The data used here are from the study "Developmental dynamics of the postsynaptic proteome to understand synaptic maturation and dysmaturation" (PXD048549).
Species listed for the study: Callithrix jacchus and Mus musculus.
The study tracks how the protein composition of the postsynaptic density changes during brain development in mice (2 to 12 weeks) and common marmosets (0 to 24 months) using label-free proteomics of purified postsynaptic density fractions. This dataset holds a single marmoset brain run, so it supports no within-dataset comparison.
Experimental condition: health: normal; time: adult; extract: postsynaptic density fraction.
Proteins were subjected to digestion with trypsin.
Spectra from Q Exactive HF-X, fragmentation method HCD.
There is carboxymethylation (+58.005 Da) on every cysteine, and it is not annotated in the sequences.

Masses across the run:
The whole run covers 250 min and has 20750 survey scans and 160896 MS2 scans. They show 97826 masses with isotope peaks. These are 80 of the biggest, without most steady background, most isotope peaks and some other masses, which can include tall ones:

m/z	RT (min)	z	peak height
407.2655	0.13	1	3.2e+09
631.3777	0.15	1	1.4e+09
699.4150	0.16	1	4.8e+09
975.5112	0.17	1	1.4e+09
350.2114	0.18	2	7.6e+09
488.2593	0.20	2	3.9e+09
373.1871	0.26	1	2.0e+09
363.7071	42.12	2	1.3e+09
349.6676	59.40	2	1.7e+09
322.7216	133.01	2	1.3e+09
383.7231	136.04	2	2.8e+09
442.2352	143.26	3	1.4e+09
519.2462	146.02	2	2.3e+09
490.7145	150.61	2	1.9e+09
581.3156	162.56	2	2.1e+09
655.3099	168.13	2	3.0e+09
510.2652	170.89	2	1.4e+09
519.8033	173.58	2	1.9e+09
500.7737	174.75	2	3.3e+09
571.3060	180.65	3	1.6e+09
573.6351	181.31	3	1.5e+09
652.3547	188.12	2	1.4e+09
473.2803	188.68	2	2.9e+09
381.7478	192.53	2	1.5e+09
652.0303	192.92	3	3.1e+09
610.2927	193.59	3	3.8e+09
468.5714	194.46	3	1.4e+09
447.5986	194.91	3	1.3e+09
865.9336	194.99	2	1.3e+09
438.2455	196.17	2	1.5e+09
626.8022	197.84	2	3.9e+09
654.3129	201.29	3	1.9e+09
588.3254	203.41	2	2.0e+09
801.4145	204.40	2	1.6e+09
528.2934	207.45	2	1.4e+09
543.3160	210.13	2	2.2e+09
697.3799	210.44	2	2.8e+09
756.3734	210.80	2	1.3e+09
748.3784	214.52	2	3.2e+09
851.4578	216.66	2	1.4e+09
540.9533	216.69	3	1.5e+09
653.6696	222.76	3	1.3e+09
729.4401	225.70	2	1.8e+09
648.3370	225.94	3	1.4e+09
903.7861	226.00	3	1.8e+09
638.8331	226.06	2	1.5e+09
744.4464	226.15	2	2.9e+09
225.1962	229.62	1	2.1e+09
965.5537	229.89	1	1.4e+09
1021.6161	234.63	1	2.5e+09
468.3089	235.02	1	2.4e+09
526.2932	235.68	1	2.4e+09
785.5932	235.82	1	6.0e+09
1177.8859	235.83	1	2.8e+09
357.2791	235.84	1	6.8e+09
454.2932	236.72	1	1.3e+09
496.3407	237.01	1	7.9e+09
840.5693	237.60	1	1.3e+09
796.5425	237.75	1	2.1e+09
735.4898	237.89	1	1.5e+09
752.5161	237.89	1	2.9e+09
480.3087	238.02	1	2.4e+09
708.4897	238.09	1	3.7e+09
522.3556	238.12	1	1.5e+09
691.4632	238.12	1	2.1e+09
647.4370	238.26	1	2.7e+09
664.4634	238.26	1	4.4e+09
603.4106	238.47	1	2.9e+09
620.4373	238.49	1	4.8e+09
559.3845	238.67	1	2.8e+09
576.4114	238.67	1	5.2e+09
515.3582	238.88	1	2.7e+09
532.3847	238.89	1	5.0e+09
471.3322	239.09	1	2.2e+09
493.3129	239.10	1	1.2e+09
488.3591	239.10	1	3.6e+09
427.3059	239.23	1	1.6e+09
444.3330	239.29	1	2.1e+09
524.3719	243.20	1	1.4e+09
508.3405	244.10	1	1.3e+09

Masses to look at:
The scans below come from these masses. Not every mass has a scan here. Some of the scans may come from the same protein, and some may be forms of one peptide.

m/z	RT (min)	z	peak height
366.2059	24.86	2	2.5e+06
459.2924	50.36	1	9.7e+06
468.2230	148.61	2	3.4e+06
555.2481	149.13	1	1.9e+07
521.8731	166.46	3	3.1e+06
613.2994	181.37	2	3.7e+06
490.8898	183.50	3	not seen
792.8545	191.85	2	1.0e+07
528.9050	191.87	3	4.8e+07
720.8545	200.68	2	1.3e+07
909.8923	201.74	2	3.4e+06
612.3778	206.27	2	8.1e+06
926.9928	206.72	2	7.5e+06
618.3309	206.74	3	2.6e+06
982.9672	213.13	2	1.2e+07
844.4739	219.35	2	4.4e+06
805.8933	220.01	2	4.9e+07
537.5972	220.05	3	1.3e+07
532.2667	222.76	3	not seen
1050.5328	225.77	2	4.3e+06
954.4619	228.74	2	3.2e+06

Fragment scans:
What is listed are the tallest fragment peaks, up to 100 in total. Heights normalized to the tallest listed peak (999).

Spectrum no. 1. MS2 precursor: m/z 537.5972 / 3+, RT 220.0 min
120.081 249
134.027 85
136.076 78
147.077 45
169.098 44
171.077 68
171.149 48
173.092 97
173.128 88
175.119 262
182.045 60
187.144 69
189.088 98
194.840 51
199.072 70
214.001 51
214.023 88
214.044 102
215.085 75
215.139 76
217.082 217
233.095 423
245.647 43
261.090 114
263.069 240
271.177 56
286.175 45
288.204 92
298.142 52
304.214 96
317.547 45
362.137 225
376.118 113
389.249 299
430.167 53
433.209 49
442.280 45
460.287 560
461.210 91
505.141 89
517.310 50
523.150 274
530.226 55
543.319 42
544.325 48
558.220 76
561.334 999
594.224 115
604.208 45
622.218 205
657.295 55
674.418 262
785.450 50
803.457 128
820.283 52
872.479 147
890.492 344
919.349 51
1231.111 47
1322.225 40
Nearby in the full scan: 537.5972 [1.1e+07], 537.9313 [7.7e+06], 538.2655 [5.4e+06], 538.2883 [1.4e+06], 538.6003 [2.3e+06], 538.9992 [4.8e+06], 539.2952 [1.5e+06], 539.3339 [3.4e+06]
Marked peaks:
y5+: 561.334
y4+: 460.287
a2+: 233.095
y8+: 890.492
y3+: 389.249
b4+: 523.150
y1+: 175.119
y6+: 674.418
internal DM[Oxidation]: 263.069
internal VDM[Oxidation]: 362.137
internal SE: 217.082
b5+: 622.218
y8-H2O+: 872.479
y7+: 803.457
a5+: 594.224
b2+: 261.090
b3+: 376.118
internal SE-CO: 189.088
internal TA: 173.092
y2+: 288.204
b4-H2O+: 505.141
a1+: 134.027
b5-CH4SO+: 558.220
internal LT: 215.139
internal SE-H2O: 199.072
internal LT-CO: 187.144
y2-NH3+: 271.177
b8-H2O+: 919.349
y7-H2O+: 785.450
internal M[Oxidation]VVS: 433.209
internal VVS: 286.175
b5-H2O+: 604.208
y4-H2O+: 442.280
y5-H2O+: 543.319
Candidate: CVDM[Oxidation]VVSELTATIR
Estimated confidence: 99%

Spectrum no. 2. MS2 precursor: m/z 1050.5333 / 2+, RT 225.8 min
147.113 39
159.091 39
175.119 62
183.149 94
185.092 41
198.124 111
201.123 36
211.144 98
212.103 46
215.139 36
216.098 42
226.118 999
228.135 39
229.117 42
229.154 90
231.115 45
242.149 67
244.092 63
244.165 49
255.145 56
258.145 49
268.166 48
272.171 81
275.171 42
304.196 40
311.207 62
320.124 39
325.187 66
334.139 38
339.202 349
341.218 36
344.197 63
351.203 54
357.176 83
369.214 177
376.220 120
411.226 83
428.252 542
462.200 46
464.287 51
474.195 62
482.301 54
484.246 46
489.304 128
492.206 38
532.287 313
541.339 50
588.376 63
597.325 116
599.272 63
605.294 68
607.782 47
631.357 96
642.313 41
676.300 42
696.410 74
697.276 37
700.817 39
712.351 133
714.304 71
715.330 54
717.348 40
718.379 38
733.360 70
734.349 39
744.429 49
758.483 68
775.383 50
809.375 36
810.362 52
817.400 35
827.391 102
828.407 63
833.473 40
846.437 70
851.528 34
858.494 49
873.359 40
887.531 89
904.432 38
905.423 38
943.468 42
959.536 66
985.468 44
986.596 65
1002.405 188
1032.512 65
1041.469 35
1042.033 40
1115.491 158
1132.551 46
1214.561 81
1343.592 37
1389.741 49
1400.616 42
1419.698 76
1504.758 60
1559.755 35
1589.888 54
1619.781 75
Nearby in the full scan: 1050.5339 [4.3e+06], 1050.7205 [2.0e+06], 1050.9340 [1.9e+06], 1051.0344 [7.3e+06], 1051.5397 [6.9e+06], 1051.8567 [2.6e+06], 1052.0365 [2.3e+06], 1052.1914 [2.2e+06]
Marked peaks:
y4+: 428.252
b3+: 357.176
y4-NH3+: 411.226
b8+: 846.437
b7+: 733.360
b2+: 242.149
b7-H2O+: 715.330
y5+: 541.339
prec-NH3++: 1042.033
b15+: 1559.755
Candidate: LQDAFSAIGQNADLDLPQIA
Estimated confidence: 75%

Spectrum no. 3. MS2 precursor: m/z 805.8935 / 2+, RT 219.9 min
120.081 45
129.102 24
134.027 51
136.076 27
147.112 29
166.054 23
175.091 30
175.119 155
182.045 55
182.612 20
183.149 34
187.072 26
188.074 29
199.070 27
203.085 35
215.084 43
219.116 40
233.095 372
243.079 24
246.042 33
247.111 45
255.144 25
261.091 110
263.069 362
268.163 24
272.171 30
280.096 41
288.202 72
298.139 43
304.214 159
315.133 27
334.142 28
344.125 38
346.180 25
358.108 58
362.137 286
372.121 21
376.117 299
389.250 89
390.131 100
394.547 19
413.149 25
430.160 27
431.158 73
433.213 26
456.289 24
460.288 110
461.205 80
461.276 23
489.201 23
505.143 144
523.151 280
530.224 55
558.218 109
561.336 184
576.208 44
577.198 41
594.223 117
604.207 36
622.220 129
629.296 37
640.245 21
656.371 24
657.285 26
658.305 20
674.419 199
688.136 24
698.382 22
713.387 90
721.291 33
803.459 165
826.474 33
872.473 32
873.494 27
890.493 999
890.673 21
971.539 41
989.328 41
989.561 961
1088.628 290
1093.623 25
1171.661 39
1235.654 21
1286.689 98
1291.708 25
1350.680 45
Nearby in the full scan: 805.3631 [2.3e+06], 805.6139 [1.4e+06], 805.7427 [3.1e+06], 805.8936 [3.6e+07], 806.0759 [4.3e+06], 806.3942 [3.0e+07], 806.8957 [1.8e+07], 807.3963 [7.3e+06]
Same neutral mass as scan 1, in a different charge state and at about the same time. Recurring here: that scan's y1+, y2+, y3+, y4+, y5+, y6+, y7+ and y8+.
Marked peaks:
y8+: 890.493
y9+: 989.561
a2+: 233.095
internal DM[Oxidation]: 263.069
b3+: 376.117
y10+: 1088.628
internal VDM[Oxidation]: 362.137
b4+: 523.151
y6+: 674.419
y5+: 561.336
y7+: 803.459
y1+: 175.119
b4-H2O+: 505.143
b5+: 622.220
a5+: 594.223
b2+: 261.091
y4+: 460.288
b5-CH4SO+: 558.218
y12-CH4SO+: 1286.689
y3+: 389.250
internal VDM[Oxidation]V: 461.205
y2+: 288.202
b3-H2O+: 358.108
a1+: 134.027
internal M[Oxidation]V: 247.111
y12+: 1350.680
internal M[Oxidation]V-CO: 219.116
y11-CH4SO+: 1171.661
b5-H2O+: 604.207
b6+: 721.291
internal M[Oxidation]VVS: 433.213
internal M[Oxidation]VV: 346.180
b2-H2O+: 243.079
y11+: 1235.654
Candidate: CVDM[Oxidation]VVSELTATIR
Estimated confidence: 99%

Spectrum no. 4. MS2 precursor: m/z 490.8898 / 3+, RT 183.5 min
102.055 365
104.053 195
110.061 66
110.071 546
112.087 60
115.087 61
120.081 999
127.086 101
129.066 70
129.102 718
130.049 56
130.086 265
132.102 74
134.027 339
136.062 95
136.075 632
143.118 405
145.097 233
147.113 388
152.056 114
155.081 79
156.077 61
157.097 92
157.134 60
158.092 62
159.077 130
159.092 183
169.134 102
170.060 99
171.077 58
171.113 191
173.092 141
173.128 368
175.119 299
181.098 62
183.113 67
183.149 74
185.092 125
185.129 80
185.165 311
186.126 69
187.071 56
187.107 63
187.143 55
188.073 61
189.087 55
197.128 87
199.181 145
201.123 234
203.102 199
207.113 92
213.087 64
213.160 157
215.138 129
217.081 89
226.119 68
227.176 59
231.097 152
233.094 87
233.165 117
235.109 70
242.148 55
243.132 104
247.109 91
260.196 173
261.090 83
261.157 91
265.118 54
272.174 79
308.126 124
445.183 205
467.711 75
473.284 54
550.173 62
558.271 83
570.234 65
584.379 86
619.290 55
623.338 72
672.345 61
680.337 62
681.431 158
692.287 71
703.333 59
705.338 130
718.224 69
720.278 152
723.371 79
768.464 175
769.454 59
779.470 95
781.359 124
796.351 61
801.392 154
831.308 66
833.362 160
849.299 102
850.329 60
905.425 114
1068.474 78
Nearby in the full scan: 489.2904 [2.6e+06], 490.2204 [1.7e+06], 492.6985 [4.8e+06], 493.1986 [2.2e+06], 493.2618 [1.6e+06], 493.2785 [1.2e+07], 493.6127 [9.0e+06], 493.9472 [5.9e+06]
Marked peaks:
immonium F: 120.081
y1-H2O+: 129.102
immonium Y: 136.075
immonium H: 110.071
y1+: 147.113
immonium E: 102.055
y1-NH3+: 130.086
a2+: 145.097
y3+: 445.183
b2+: 173.092
y5+: 705.338
y2+: 308.126
y7+: 905.425
y4+: 558.271
b2-H2O+: 155.081
y8+: 1068.474
Candidate: ATTEYAEFLHCK
Estimated confidence: 98%

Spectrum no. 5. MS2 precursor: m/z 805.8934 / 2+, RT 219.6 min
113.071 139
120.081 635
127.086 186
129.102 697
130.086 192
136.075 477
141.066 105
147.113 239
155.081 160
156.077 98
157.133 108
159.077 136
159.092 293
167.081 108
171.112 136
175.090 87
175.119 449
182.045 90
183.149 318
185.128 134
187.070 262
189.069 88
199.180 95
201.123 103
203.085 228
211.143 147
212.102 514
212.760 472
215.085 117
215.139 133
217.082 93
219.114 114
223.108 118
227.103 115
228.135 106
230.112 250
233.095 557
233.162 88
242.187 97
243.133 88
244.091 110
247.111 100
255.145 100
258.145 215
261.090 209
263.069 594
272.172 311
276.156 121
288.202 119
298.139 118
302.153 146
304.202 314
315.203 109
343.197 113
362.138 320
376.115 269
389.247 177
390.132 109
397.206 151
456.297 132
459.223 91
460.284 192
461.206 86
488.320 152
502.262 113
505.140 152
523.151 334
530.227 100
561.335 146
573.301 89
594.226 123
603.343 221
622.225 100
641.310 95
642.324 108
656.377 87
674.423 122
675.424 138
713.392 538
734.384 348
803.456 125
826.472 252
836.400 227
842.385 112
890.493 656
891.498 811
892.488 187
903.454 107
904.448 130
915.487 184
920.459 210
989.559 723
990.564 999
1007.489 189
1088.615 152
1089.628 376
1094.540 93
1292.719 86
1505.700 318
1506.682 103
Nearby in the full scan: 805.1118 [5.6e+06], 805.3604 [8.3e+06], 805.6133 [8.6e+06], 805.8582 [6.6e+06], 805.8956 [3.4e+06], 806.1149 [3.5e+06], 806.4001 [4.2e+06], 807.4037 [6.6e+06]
Same precursor as scan 3 and at about the same time. Shared peaks include scan 3's y3+, y4+, y5+, y6+, y7+, y8+, y9+ and y10+.
Marked peaks:
y9+: 989.559
y8+: 890.493
a2+: 233.095
y1+: 175.119
b4+: 523.151
internal VDM[Oxidation]: 362.138
b3+: 376.115
b2+: 261.090
y4+: 460.284
y3+: 389.247
b4-H2O+: 505.140
y10+: 1088.615
y5+: 561.335
y7+: 803.456
a5+: 594.226
y6+: 674.423
y2+: 288.202
b5+: 622.225
internal VDM[Oxidation]V: 461.206
Candidate: CVDM[Oxidation]VVSELTATIR
Estimated confidence: 99%

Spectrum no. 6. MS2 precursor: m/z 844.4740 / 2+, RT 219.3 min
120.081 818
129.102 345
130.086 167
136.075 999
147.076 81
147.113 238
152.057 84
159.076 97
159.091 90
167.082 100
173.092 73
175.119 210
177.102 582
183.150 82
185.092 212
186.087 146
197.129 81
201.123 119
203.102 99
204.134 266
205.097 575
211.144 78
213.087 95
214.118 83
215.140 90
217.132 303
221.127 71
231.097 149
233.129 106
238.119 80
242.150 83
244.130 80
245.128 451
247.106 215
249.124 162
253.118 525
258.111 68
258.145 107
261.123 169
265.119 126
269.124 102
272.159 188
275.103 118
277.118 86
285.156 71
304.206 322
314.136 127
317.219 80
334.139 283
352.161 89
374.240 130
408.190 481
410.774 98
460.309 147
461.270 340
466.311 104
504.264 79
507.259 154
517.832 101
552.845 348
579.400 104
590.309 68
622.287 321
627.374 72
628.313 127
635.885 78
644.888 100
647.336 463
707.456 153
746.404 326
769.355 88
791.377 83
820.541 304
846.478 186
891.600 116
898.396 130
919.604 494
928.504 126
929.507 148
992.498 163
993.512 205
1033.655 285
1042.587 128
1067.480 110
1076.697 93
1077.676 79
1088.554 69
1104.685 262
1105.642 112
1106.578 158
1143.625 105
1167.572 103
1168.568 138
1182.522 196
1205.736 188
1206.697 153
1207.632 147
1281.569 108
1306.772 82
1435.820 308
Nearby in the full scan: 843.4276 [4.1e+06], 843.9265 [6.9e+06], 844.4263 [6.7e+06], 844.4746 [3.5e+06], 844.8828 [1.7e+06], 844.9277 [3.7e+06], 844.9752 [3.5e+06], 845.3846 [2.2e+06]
Marked peaks:
immonium Y: 136.075
y2+: 253.118
b8+: 919.604
b10++: 552.845
b13+: 1435.820
b7+: 820.541
b9+: 1033.655
b10+: 1104.685
b11+: 1205.736
b6+: 707.456
b8++: 460.309
b4+: 466.311
b5+: 579.400
b12-H2O++: 644.888
b7++: 410.774
a10+: 1076.697
b12+: 1306.772
internal VNA: 285.156
Candidate: RPLVLQLVNATTEYA
Estimated confidence: 99%

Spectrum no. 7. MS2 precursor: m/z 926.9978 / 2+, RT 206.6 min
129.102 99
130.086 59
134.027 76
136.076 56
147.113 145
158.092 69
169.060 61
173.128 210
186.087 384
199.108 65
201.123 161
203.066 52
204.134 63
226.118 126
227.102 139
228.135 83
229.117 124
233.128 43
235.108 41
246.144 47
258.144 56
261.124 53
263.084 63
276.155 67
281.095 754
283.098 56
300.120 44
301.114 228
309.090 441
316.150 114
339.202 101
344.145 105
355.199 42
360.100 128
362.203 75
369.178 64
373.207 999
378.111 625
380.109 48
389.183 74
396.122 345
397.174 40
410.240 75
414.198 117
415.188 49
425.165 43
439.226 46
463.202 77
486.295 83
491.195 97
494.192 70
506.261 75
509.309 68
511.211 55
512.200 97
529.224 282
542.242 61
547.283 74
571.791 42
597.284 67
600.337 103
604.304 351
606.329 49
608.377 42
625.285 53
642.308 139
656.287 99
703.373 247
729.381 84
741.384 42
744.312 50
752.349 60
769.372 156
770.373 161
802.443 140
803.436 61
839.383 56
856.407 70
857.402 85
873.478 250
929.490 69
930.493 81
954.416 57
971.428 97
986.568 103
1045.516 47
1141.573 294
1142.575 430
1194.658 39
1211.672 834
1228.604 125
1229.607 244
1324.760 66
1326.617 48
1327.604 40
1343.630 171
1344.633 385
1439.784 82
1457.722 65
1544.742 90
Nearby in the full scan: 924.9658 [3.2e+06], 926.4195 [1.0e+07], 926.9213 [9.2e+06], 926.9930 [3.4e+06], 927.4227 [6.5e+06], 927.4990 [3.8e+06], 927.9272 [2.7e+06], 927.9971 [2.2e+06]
Marked peaks:
y13+: 1211.672
b2+: 186.087
y7+: 604.304
b5+: 529.224
y10+: 873.478
y8+: 703.373
b3+: 301.114
y1+: 147.113
y9+: 802.443
b6+: 642.308
b4+: 414.198
internal DLD: 344.145
y11+: 986.568
internal LPQ: 339.202
y1-H2O+: 129.102
b5-NH3+: 512.200
y15+: 1439.784
y4+: 362.203
internal PQIA: 410.240
y6+: 547.283
a2+: 158.092
internal PQIAV: 509.309
y14+: 1324.760
y2+: 204.134
b2-NH3+: 169.060
y1-NH3+: 130.086
y3-NH3+: 258.144
b5-H2O+: 511.211
b6-NH3+: 625.285
internal PQIAVV: 608.377
b4-NH3+: 397.174
Candidate: NADLDLPQIAVVGGQSAGK
Estimated confidence: 99%

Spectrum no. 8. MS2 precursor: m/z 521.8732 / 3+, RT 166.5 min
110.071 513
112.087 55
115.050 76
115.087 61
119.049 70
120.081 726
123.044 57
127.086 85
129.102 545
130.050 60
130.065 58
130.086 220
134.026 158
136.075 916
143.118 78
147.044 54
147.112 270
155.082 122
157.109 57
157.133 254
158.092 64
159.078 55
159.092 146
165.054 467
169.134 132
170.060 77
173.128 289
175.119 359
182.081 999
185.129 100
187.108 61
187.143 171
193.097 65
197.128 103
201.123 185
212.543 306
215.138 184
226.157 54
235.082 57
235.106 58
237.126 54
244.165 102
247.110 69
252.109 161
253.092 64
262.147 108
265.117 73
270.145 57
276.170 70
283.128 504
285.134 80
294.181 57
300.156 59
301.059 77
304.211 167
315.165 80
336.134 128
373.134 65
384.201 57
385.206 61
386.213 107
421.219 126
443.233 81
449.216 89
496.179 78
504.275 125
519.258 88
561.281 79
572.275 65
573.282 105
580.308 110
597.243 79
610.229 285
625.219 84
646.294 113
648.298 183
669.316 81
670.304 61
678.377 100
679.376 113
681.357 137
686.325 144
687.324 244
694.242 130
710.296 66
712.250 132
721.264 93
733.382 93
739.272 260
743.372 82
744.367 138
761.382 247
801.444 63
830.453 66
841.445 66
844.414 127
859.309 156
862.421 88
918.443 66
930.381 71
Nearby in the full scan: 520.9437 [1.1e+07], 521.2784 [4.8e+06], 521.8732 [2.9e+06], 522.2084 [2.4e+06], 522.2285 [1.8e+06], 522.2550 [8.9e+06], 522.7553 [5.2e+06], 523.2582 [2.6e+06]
Marked peaks:
immonium H: 110.071
y1+: 175.119
y4+: 610.229
y5+: 739.272
b2+: 252.109
b6+: 712.250
b6-H2O+: 694.242
y2+: 336.134
y5-H2O+: 721.264
y3+: 449.216
b5+: 625.219
b4+: 496.179
y1-NH3+: 158.092
y1-H2O+: 157.109
b2-NH3+: 235.082
immonium R-NH3: 112.087
Candidate: NHDEESLECLCR
Estimated confidence: 99%

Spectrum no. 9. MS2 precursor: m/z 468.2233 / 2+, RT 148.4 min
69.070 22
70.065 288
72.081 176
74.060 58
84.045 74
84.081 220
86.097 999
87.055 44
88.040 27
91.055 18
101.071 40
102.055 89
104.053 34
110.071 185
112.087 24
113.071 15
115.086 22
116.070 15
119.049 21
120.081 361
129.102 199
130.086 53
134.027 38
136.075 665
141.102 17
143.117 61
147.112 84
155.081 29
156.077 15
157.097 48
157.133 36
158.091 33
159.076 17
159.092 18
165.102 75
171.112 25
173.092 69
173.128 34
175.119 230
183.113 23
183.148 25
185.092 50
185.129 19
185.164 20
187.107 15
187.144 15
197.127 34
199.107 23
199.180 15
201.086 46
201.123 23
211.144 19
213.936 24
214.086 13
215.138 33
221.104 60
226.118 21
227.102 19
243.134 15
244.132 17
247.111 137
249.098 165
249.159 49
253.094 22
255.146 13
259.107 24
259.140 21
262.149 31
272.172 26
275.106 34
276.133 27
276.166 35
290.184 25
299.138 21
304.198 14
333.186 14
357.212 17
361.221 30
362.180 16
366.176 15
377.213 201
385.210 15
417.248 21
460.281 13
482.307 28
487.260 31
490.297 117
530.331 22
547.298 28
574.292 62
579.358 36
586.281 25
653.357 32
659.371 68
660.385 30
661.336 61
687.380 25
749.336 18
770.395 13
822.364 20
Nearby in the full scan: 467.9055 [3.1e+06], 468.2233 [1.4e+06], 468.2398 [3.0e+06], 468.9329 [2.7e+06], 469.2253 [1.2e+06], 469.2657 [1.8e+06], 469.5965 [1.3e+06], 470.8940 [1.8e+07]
Marked peaks:
immonium L/I: 86.097
y1+: 175.119
immonium V: 72.081
a2+: 247.111
y5+: 661.336
immonium N: 87.055
b2+: 275.106
y1-NH3+: 158.091
y2+: 262.149
y3+: 361.221
y4+: 547.298
immonium R-NH3: 112.087
y6+: 822.364
immonium W: 159.092
Candidate: LCNWVSR
Estimated confidence: 99%

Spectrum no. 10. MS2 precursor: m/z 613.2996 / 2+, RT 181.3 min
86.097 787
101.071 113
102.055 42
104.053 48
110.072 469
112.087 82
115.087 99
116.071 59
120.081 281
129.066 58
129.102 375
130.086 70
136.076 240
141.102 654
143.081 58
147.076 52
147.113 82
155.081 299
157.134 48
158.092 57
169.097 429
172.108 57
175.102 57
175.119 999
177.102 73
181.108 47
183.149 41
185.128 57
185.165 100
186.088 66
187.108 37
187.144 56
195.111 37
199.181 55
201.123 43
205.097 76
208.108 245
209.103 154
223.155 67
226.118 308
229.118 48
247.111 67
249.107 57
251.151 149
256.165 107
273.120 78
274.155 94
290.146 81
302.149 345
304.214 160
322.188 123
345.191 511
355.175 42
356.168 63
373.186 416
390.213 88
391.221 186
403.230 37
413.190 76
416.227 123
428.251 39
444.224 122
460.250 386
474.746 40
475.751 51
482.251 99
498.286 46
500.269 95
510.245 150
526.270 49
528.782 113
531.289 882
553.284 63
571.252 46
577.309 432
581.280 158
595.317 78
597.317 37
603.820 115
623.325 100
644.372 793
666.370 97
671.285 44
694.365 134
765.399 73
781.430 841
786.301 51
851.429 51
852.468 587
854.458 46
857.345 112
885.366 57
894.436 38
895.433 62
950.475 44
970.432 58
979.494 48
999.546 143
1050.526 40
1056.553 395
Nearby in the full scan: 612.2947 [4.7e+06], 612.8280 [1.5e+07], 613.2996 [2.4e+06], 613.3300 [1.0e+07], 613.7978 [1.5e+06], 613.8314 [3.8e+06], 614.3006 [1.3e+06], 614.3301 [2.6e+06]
Marked peaks:
y1+: 175.119
immonium L/I: 86.097
immonium F: 120.081
y2+: 322.188
y7+: 857.345
b3+: 256.165
a2+: 115.087
immonium R-NH3: 112.087
b2+: 143.081
y8+: 970.432
y1-NH3+: 158.092
y6+: 786.301
y5+: 671.285
Candidate: AAIIADCSTFR
Estimated confidence: 99%

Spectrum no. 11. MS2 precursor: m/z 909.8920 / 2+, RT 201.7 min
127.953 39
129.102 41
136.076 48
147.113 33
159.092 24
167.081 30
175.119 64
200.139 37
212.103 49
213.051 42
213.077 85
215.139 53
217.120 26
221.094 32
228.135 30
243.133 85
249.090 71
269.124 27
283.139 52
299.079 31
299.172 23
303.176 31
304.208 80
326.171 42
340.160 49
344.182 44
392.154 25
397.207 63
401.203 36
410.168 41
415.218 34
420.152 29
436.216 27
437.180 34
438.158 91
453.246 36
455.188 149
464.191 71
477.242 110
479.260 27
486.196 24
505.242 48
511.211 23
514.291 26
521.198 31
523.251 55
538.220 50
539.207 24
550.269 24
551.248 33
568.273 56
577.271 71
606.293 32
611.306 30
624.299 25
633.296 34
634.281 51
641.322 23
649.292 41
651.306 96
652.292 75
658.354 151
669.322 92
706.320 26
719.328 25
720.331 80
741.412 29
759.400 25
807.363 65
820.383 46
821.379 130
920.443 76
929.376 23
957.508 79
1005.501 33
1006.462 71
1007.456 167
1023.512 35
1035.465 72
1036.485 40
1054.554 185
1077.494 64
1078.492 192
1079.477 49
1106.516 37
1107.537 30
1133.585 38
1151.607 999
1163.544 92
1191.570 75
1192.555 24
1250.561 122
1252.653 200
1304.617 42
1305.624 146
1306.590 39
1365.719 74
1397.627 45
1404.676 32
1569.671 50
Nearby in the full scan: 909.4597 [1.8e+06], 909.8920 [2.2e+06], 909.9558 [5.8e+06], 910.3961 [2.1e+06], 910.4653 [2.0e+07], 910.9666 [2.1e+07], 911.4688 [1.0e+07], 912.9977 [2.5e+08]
Marked peaks:
y11+: 1250.561
y10+: 1163.544
y7+: 920.443
y8+: 1035.465
y4+: 577.271
b2+: 249.090
y3+: 464.191
y6+: 807.363
y1+: 175.119
y14+: 1569.671
y12+: 1397.627
y9+: 1106.516
a2+: 221.094
y2+: 303.176
y5+: 706.320
y13-NH3++: 719.328
Candidate: M[Oxidation]TN[Deamidated]GFSGADLTEICQR at M+1
Estimated confidence: 85%

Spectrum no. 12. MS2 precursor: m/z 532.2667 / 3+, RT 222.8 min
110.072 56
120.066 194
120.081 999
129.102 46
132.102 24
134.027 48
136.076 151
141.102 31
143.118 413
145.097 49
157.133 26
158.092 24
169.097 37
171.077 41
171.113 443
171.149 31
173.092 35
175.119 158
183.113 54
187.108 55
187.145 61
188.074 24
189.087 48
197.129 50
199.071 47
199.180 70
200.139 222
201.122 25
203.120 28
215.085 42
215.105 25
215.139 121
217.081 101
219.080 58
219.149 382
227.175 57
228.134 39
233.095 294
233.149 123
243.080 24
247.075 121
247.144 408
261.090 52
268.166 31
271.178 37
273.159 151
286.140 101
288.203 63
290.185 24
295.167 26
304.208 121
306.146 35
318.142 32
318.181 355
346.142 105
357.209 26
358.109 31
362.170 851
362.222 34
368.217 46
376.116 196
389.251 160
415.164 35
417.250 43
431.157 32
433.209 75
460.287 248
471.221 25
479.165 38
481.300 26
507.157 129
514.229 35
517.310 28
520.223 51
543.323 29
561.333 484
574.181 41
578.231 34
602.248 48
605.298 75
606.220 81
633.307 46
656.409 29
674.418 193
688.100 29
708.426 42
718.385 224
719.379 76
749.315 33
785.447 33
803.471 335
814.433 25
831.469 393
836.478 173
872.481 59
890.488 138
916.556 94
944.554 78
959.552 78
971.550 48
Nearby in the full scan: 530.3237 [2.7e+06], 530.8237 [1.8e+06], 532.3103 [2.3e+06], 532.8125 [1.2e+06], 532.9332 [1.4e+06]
Against scan 1, this peptide measures about 15.99 Da lighter. The peaks in common include that scan's b3+, y1+, y2+, y3+, y4+, y5+, y6+ and y8+. Shifted by that mass: that scan's b4+ to 507.157, b5+ to 606.220.
Marked peaks:
y5+: 561.333
a2+: 233.095
y4+: 460.287
b3+: 376.116
y6+: 674.418
y3+: 389.251
y1+: 175.119
y8+: 890.488
b4+: 507.157
internal VDM: 346.142
b5+: 606.220
y2+: 288.203
y8-H2O+: 872.481
b2+: 261.090
a1+: 134.027
y9-H2O+: 971.550
a4+: 479.165
y2-NH3+: 271.178
a5+: 578.231
y7-H2O+: 785.447
b3-H2O+: 358.109
y5-H2O+: 543.323
y6-H2O+: 656.409
y1-NH3+: 158.092
b2-H2O+: 243.080
Candidate: CVDMVVSELTATIR
Estimated confidence: 99%

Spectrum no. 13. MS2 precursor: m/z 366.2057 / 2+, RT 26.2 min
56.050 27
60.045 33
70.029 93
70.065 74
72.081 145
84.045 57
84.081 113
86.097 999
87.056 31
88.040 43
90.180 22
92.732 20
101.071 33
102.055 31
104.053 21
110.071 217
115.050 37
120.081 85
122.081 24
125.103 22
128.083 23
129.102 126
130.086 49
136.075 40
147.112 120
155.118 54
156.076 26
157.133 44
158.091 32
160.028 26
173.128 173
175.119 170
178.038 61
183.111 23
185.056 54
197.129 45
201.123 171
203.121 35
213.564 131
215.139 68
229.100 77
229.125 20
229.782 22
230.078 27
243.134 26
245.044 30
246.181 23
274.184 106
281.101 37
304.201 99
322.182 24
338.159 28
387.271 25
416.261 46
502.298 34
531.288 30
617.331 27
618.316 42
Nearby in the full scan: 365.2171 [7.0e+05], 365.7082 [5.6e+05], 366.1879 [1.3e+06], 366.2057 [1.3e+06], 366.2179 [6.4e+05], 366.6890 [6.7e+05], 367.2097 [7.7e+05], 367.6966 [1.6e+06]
Marked peaks: none
Candidate: no confident match

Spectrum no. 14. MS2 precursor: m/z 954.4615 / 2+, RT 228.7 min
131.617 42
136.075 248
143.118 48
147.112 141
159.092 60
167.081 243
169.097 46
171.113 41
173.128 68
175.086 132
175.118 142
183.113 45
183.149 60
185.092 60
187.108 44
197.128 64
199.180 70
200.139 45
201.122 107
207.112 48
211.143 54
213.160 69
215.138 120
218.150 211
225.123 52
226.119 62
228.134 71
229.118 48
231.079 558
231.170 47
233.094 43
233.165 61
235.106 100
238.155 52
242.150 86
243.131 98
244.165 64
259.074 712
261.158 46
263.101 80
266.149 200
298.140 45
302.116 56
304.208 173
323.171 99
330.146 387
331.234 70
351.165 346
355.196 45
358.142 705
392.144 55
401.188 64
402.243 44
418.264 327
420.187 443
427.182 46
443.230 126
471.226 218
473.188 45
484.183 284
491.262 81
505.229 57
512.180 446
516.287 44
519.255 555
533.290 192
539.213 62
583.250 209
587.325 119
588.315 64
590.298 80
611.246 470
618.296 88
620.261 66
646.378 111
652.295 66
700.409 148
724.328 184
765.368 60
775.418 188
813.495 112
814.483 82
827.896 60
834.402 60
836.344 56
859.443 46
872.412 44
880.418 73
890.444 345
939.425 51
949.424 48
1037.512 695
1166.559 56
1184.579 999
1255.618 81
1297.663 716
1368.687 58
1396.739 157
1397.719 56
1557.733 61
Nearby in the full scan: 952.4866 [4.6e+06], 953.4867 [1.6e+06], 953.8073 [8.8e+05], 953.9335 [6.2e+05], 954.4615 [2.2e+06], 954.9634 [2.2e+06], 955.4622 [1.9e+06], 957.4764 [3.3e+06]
Marked peaks:
y10+: 1184.579
y11+: 1297.663
internal PC: 259.074
internal PCV: 358.142
y9+: 1037.512
internal PC-CO: 231.079
y9++: 519.255
b6+: 611.246
b5+: 512.180
b4+: 351.165
y8+: 890.444
y4+: 418.264
a5+: 484.183
internal PCVL: 471.226
y2+: 218.150
a6+: 583.250
y5+: 533.290
y7+: 775.418
b7+: 724.328
y12+: 1396.739
y1+: 147.112
internal EL-CO: 215.138
y6+: 646.378
y2-NH3+: 201.122
internal FD-CO: 235.106
a4+: 323.171
internal EL: 243.131
internal PCVLF: 618.296
internal FD: 263.101
y3+: 331.234
internal VL: 213.160
a3+: 226.119
internal FFDE: 539.213
y13+: 1557.733
internal LF-CO: 233.165
y14++: 827.896
internal FDEL: 505.229
y10-H2O+: 1166.559
internal FDE: 392.144
internal EL-H2O: 225.123
internal LD: 229.118
internal LF: 261.158
internal AP: 169.097
y2-H2O+: 200.139
internal DELD: 473.188
Candidate: [Gln->pyro-Glu]-QAAPCVLFFDELDSIAK
Estimated confidence: 99%

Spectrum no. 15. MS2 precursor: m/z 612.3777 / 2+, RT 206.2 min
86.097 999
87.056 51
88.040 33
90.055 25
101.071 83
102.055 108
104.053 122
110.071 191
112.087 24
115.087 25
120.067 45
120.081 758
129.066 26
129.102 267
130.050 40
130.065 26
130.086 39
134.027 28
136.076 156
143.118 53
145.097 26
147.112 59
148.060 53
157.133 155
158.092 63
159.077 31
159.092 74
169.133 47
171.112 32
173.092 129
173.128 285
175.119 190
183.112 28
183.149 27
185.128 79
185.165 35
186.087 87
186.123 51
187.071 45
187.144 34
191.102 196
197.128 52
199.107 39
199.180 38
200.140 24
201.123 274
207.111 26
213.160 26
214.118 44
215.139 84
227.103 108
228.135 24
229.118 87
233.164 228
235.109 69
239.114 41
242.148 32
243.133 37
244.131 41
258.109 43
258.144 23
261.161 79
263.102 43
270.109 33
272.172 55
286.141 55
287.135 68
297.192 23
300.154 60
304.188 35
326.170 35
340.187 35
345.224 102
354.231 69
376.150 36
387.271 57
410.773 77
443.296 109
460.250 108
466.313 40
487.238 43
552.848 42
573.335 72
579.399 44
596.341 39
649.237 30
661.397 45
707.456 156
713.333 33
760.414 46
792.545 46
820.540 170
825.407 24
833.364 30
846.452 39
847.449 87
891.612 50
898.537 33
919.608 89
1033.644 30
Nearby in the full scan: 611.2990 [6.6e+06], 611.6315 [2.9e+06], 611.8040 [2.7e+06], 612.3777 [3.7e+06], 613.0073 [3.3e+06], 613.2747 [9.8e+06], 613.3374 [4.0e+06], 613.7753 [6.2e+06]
Relative to scan 6, this peptide measures about 464.19 Da lighter. Recurring here: scan 6's b4+, b5+, b6+, b7+, b7++, b8+, b9+ and b10++.
Marked peaks:
immonium L/I: 86.097
y2+: 191.102
b7+: 820.540
b6+: 707.456
y2-H2O+: 173.092
y1-H2O+: 102.055
b6-H2O++: 345.224
b8+: 919.608
immonium Q: 101.071
b7++: 410.773
b6++: 354.231
y3-H2O+: 287.135
immonium N: 87.056
a8+: 891.612
a7+: 792.545
y1+: 120.067
b5+: 579.399
b10++: 552.848
b4+: 466.313
b9+: 1033.644
immonium R-NH3: 112.087
Candidate: RPLVLQLVNAT
Estimated confidence: 99%

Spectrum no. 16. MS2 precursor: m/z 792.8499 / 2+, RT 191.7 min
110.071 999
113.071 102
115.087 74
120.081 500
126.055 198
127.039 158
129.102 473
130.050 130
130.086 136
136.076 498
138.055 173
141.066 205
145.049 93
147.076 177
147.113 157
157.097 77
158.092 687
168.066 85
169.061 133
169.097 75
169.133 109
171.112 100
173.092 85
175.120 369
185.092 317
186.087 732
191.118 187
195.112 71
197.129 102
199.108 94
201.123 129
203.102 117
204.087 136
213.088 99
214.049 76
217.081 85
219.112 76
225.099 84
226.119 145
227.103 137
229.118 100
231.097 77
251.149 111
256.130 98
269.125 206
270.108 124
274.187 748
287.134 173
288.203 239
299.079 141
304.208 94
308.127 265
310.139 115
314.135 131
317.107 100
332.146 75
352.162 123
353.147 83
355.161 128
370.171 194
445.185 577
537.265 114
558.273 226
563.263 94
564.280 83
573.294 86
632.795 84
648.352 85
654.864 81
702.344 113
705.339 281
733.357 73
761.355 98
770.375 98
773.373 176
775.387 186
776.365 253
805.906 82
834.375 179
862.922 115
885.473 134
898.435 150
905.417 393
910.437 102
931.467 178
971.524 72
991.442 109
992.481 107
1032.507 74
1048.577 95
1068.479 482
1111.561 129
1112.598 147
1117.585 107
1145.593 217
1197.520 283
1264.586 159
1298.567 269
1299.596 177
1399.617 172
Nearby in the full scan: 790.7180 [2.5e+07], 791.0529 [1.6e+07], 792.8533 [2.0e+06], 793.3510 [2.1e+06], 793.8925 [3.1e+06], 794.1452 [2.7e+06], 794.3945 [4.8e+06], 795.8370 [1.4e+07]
Compared with scan 4, this peptide measures about 114.04 Da heavier. Recurring here: that scan's y1+, y2+, y3+, y4+, y5+, y7+ and y8+. Moved by the same mass: that scan's b2+ to 287.134 (b3+ here).
Marked peaks:
immonium H: 110.071
b2+: 186.087
a2+: 158.092
y3+: 445.185
immonium F: 120.081
immonium Y: 136.076
y8+: 1068.479
y1-H2O+: 129.102
y7+: 905.417
internal TT-H2O: 185.092
y9+: 1197.520
y5+: 705.339
y10+: 1298.567
y2+: 308.127
y4+: 558.273
b3-H2O+: 269.125
b4-H2O+: 370.171
y6+: 834.375
b3+: 287.134
y11+: 1399.617
y1+: 147.113
internal HC: 299.079
y1-NH3+: 130.086
b2-NH3+: 169.061
internal TTE-H2O: 314.135
b3-NH3+: 270.108
internal TT: 203.102
internal LH: 251.149
internal TE-H2O: 213.088
internal AT: 173.092
internal TE: 231.097
internal TTE: 332.146
Candidate: NATTEYAEFLHCK
Estimated confidence: 99%

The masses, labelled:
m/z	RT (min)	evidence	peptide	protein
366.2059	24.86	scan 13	not assigned	-
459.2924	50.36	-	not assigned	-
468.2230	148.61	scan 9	LCNWVSR	Eif4g3
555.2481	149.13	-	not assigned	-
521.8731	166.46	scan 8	NHDEESLECLCR	Eif4g3 (or a close relative)
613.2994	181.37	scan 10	AAIIADCSTFR	Eif4g3
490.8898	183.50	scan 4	ATTEYAEFLHCK	DNM1
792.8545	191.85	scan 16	NATTEYAEFLHCK	DNM1
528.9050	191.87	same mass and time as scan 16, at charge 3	NATTEYAEFLHCK	DNM1
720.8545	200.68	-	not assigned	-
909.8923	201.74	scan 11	M[Oxidation]TN[Deamidated]GFSGADLTEICQR at M+1	Vcp
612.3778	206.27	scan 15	RPLVLQLVNAT	DNM1
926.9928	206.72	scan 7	NADLDLPQIAVVGGQSAGK	DNM1
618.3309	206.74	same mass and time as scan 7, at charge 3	NADLDLPQIAVVGGQSAGK	DNM1
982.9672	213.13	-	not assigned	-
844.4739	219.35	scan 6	RPLVLQLVNATTEYA	DNM1
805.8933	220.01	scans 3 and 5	CVDM[Oxidation]VVSELTATIR	a variant or close relative of DNM1
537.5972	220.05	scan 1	CVDM[Oxidation]VVSELTATIR	a variant or close relative of DNM1
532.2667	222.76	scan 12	CVDMVVSELTATIR	a variant or close relative of DNM1
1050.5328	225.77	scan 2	LQDAFSAIGQNADLDLPQIA (uncertain)	DNM1, if the peptide is right
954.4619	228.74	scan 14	[Gln->pyro-Glu]-QAAPCVLFFDELDSIAK	Vcp

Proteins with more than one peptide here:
- Scans 1, 3, 4, 5, 6, 7, 12, 15 and 16: 6 peptides of Dynamin-1 (DNM1, A0A2R8P1W5) or of its close relatives. Scan 2 may belong here too.
- Scans 8, 9 and 10: 3 peptides of Eukaryotic translation initiation factor 4 gamma 3 (Eif4g3, Q80XI3, Mus musculus). These scans cover residues 915-926, 976-982 and 1467-1477 of its 1579 residues. 1 of the peptides could also come from a close relative.
- Scans 11 and 14: 2 peptides of Transitional endoplasmic reticulum ATPase (Vcp, Q01853, Mus musculus). These scans cover residues 568-584 and 678-693 of its 806 residues.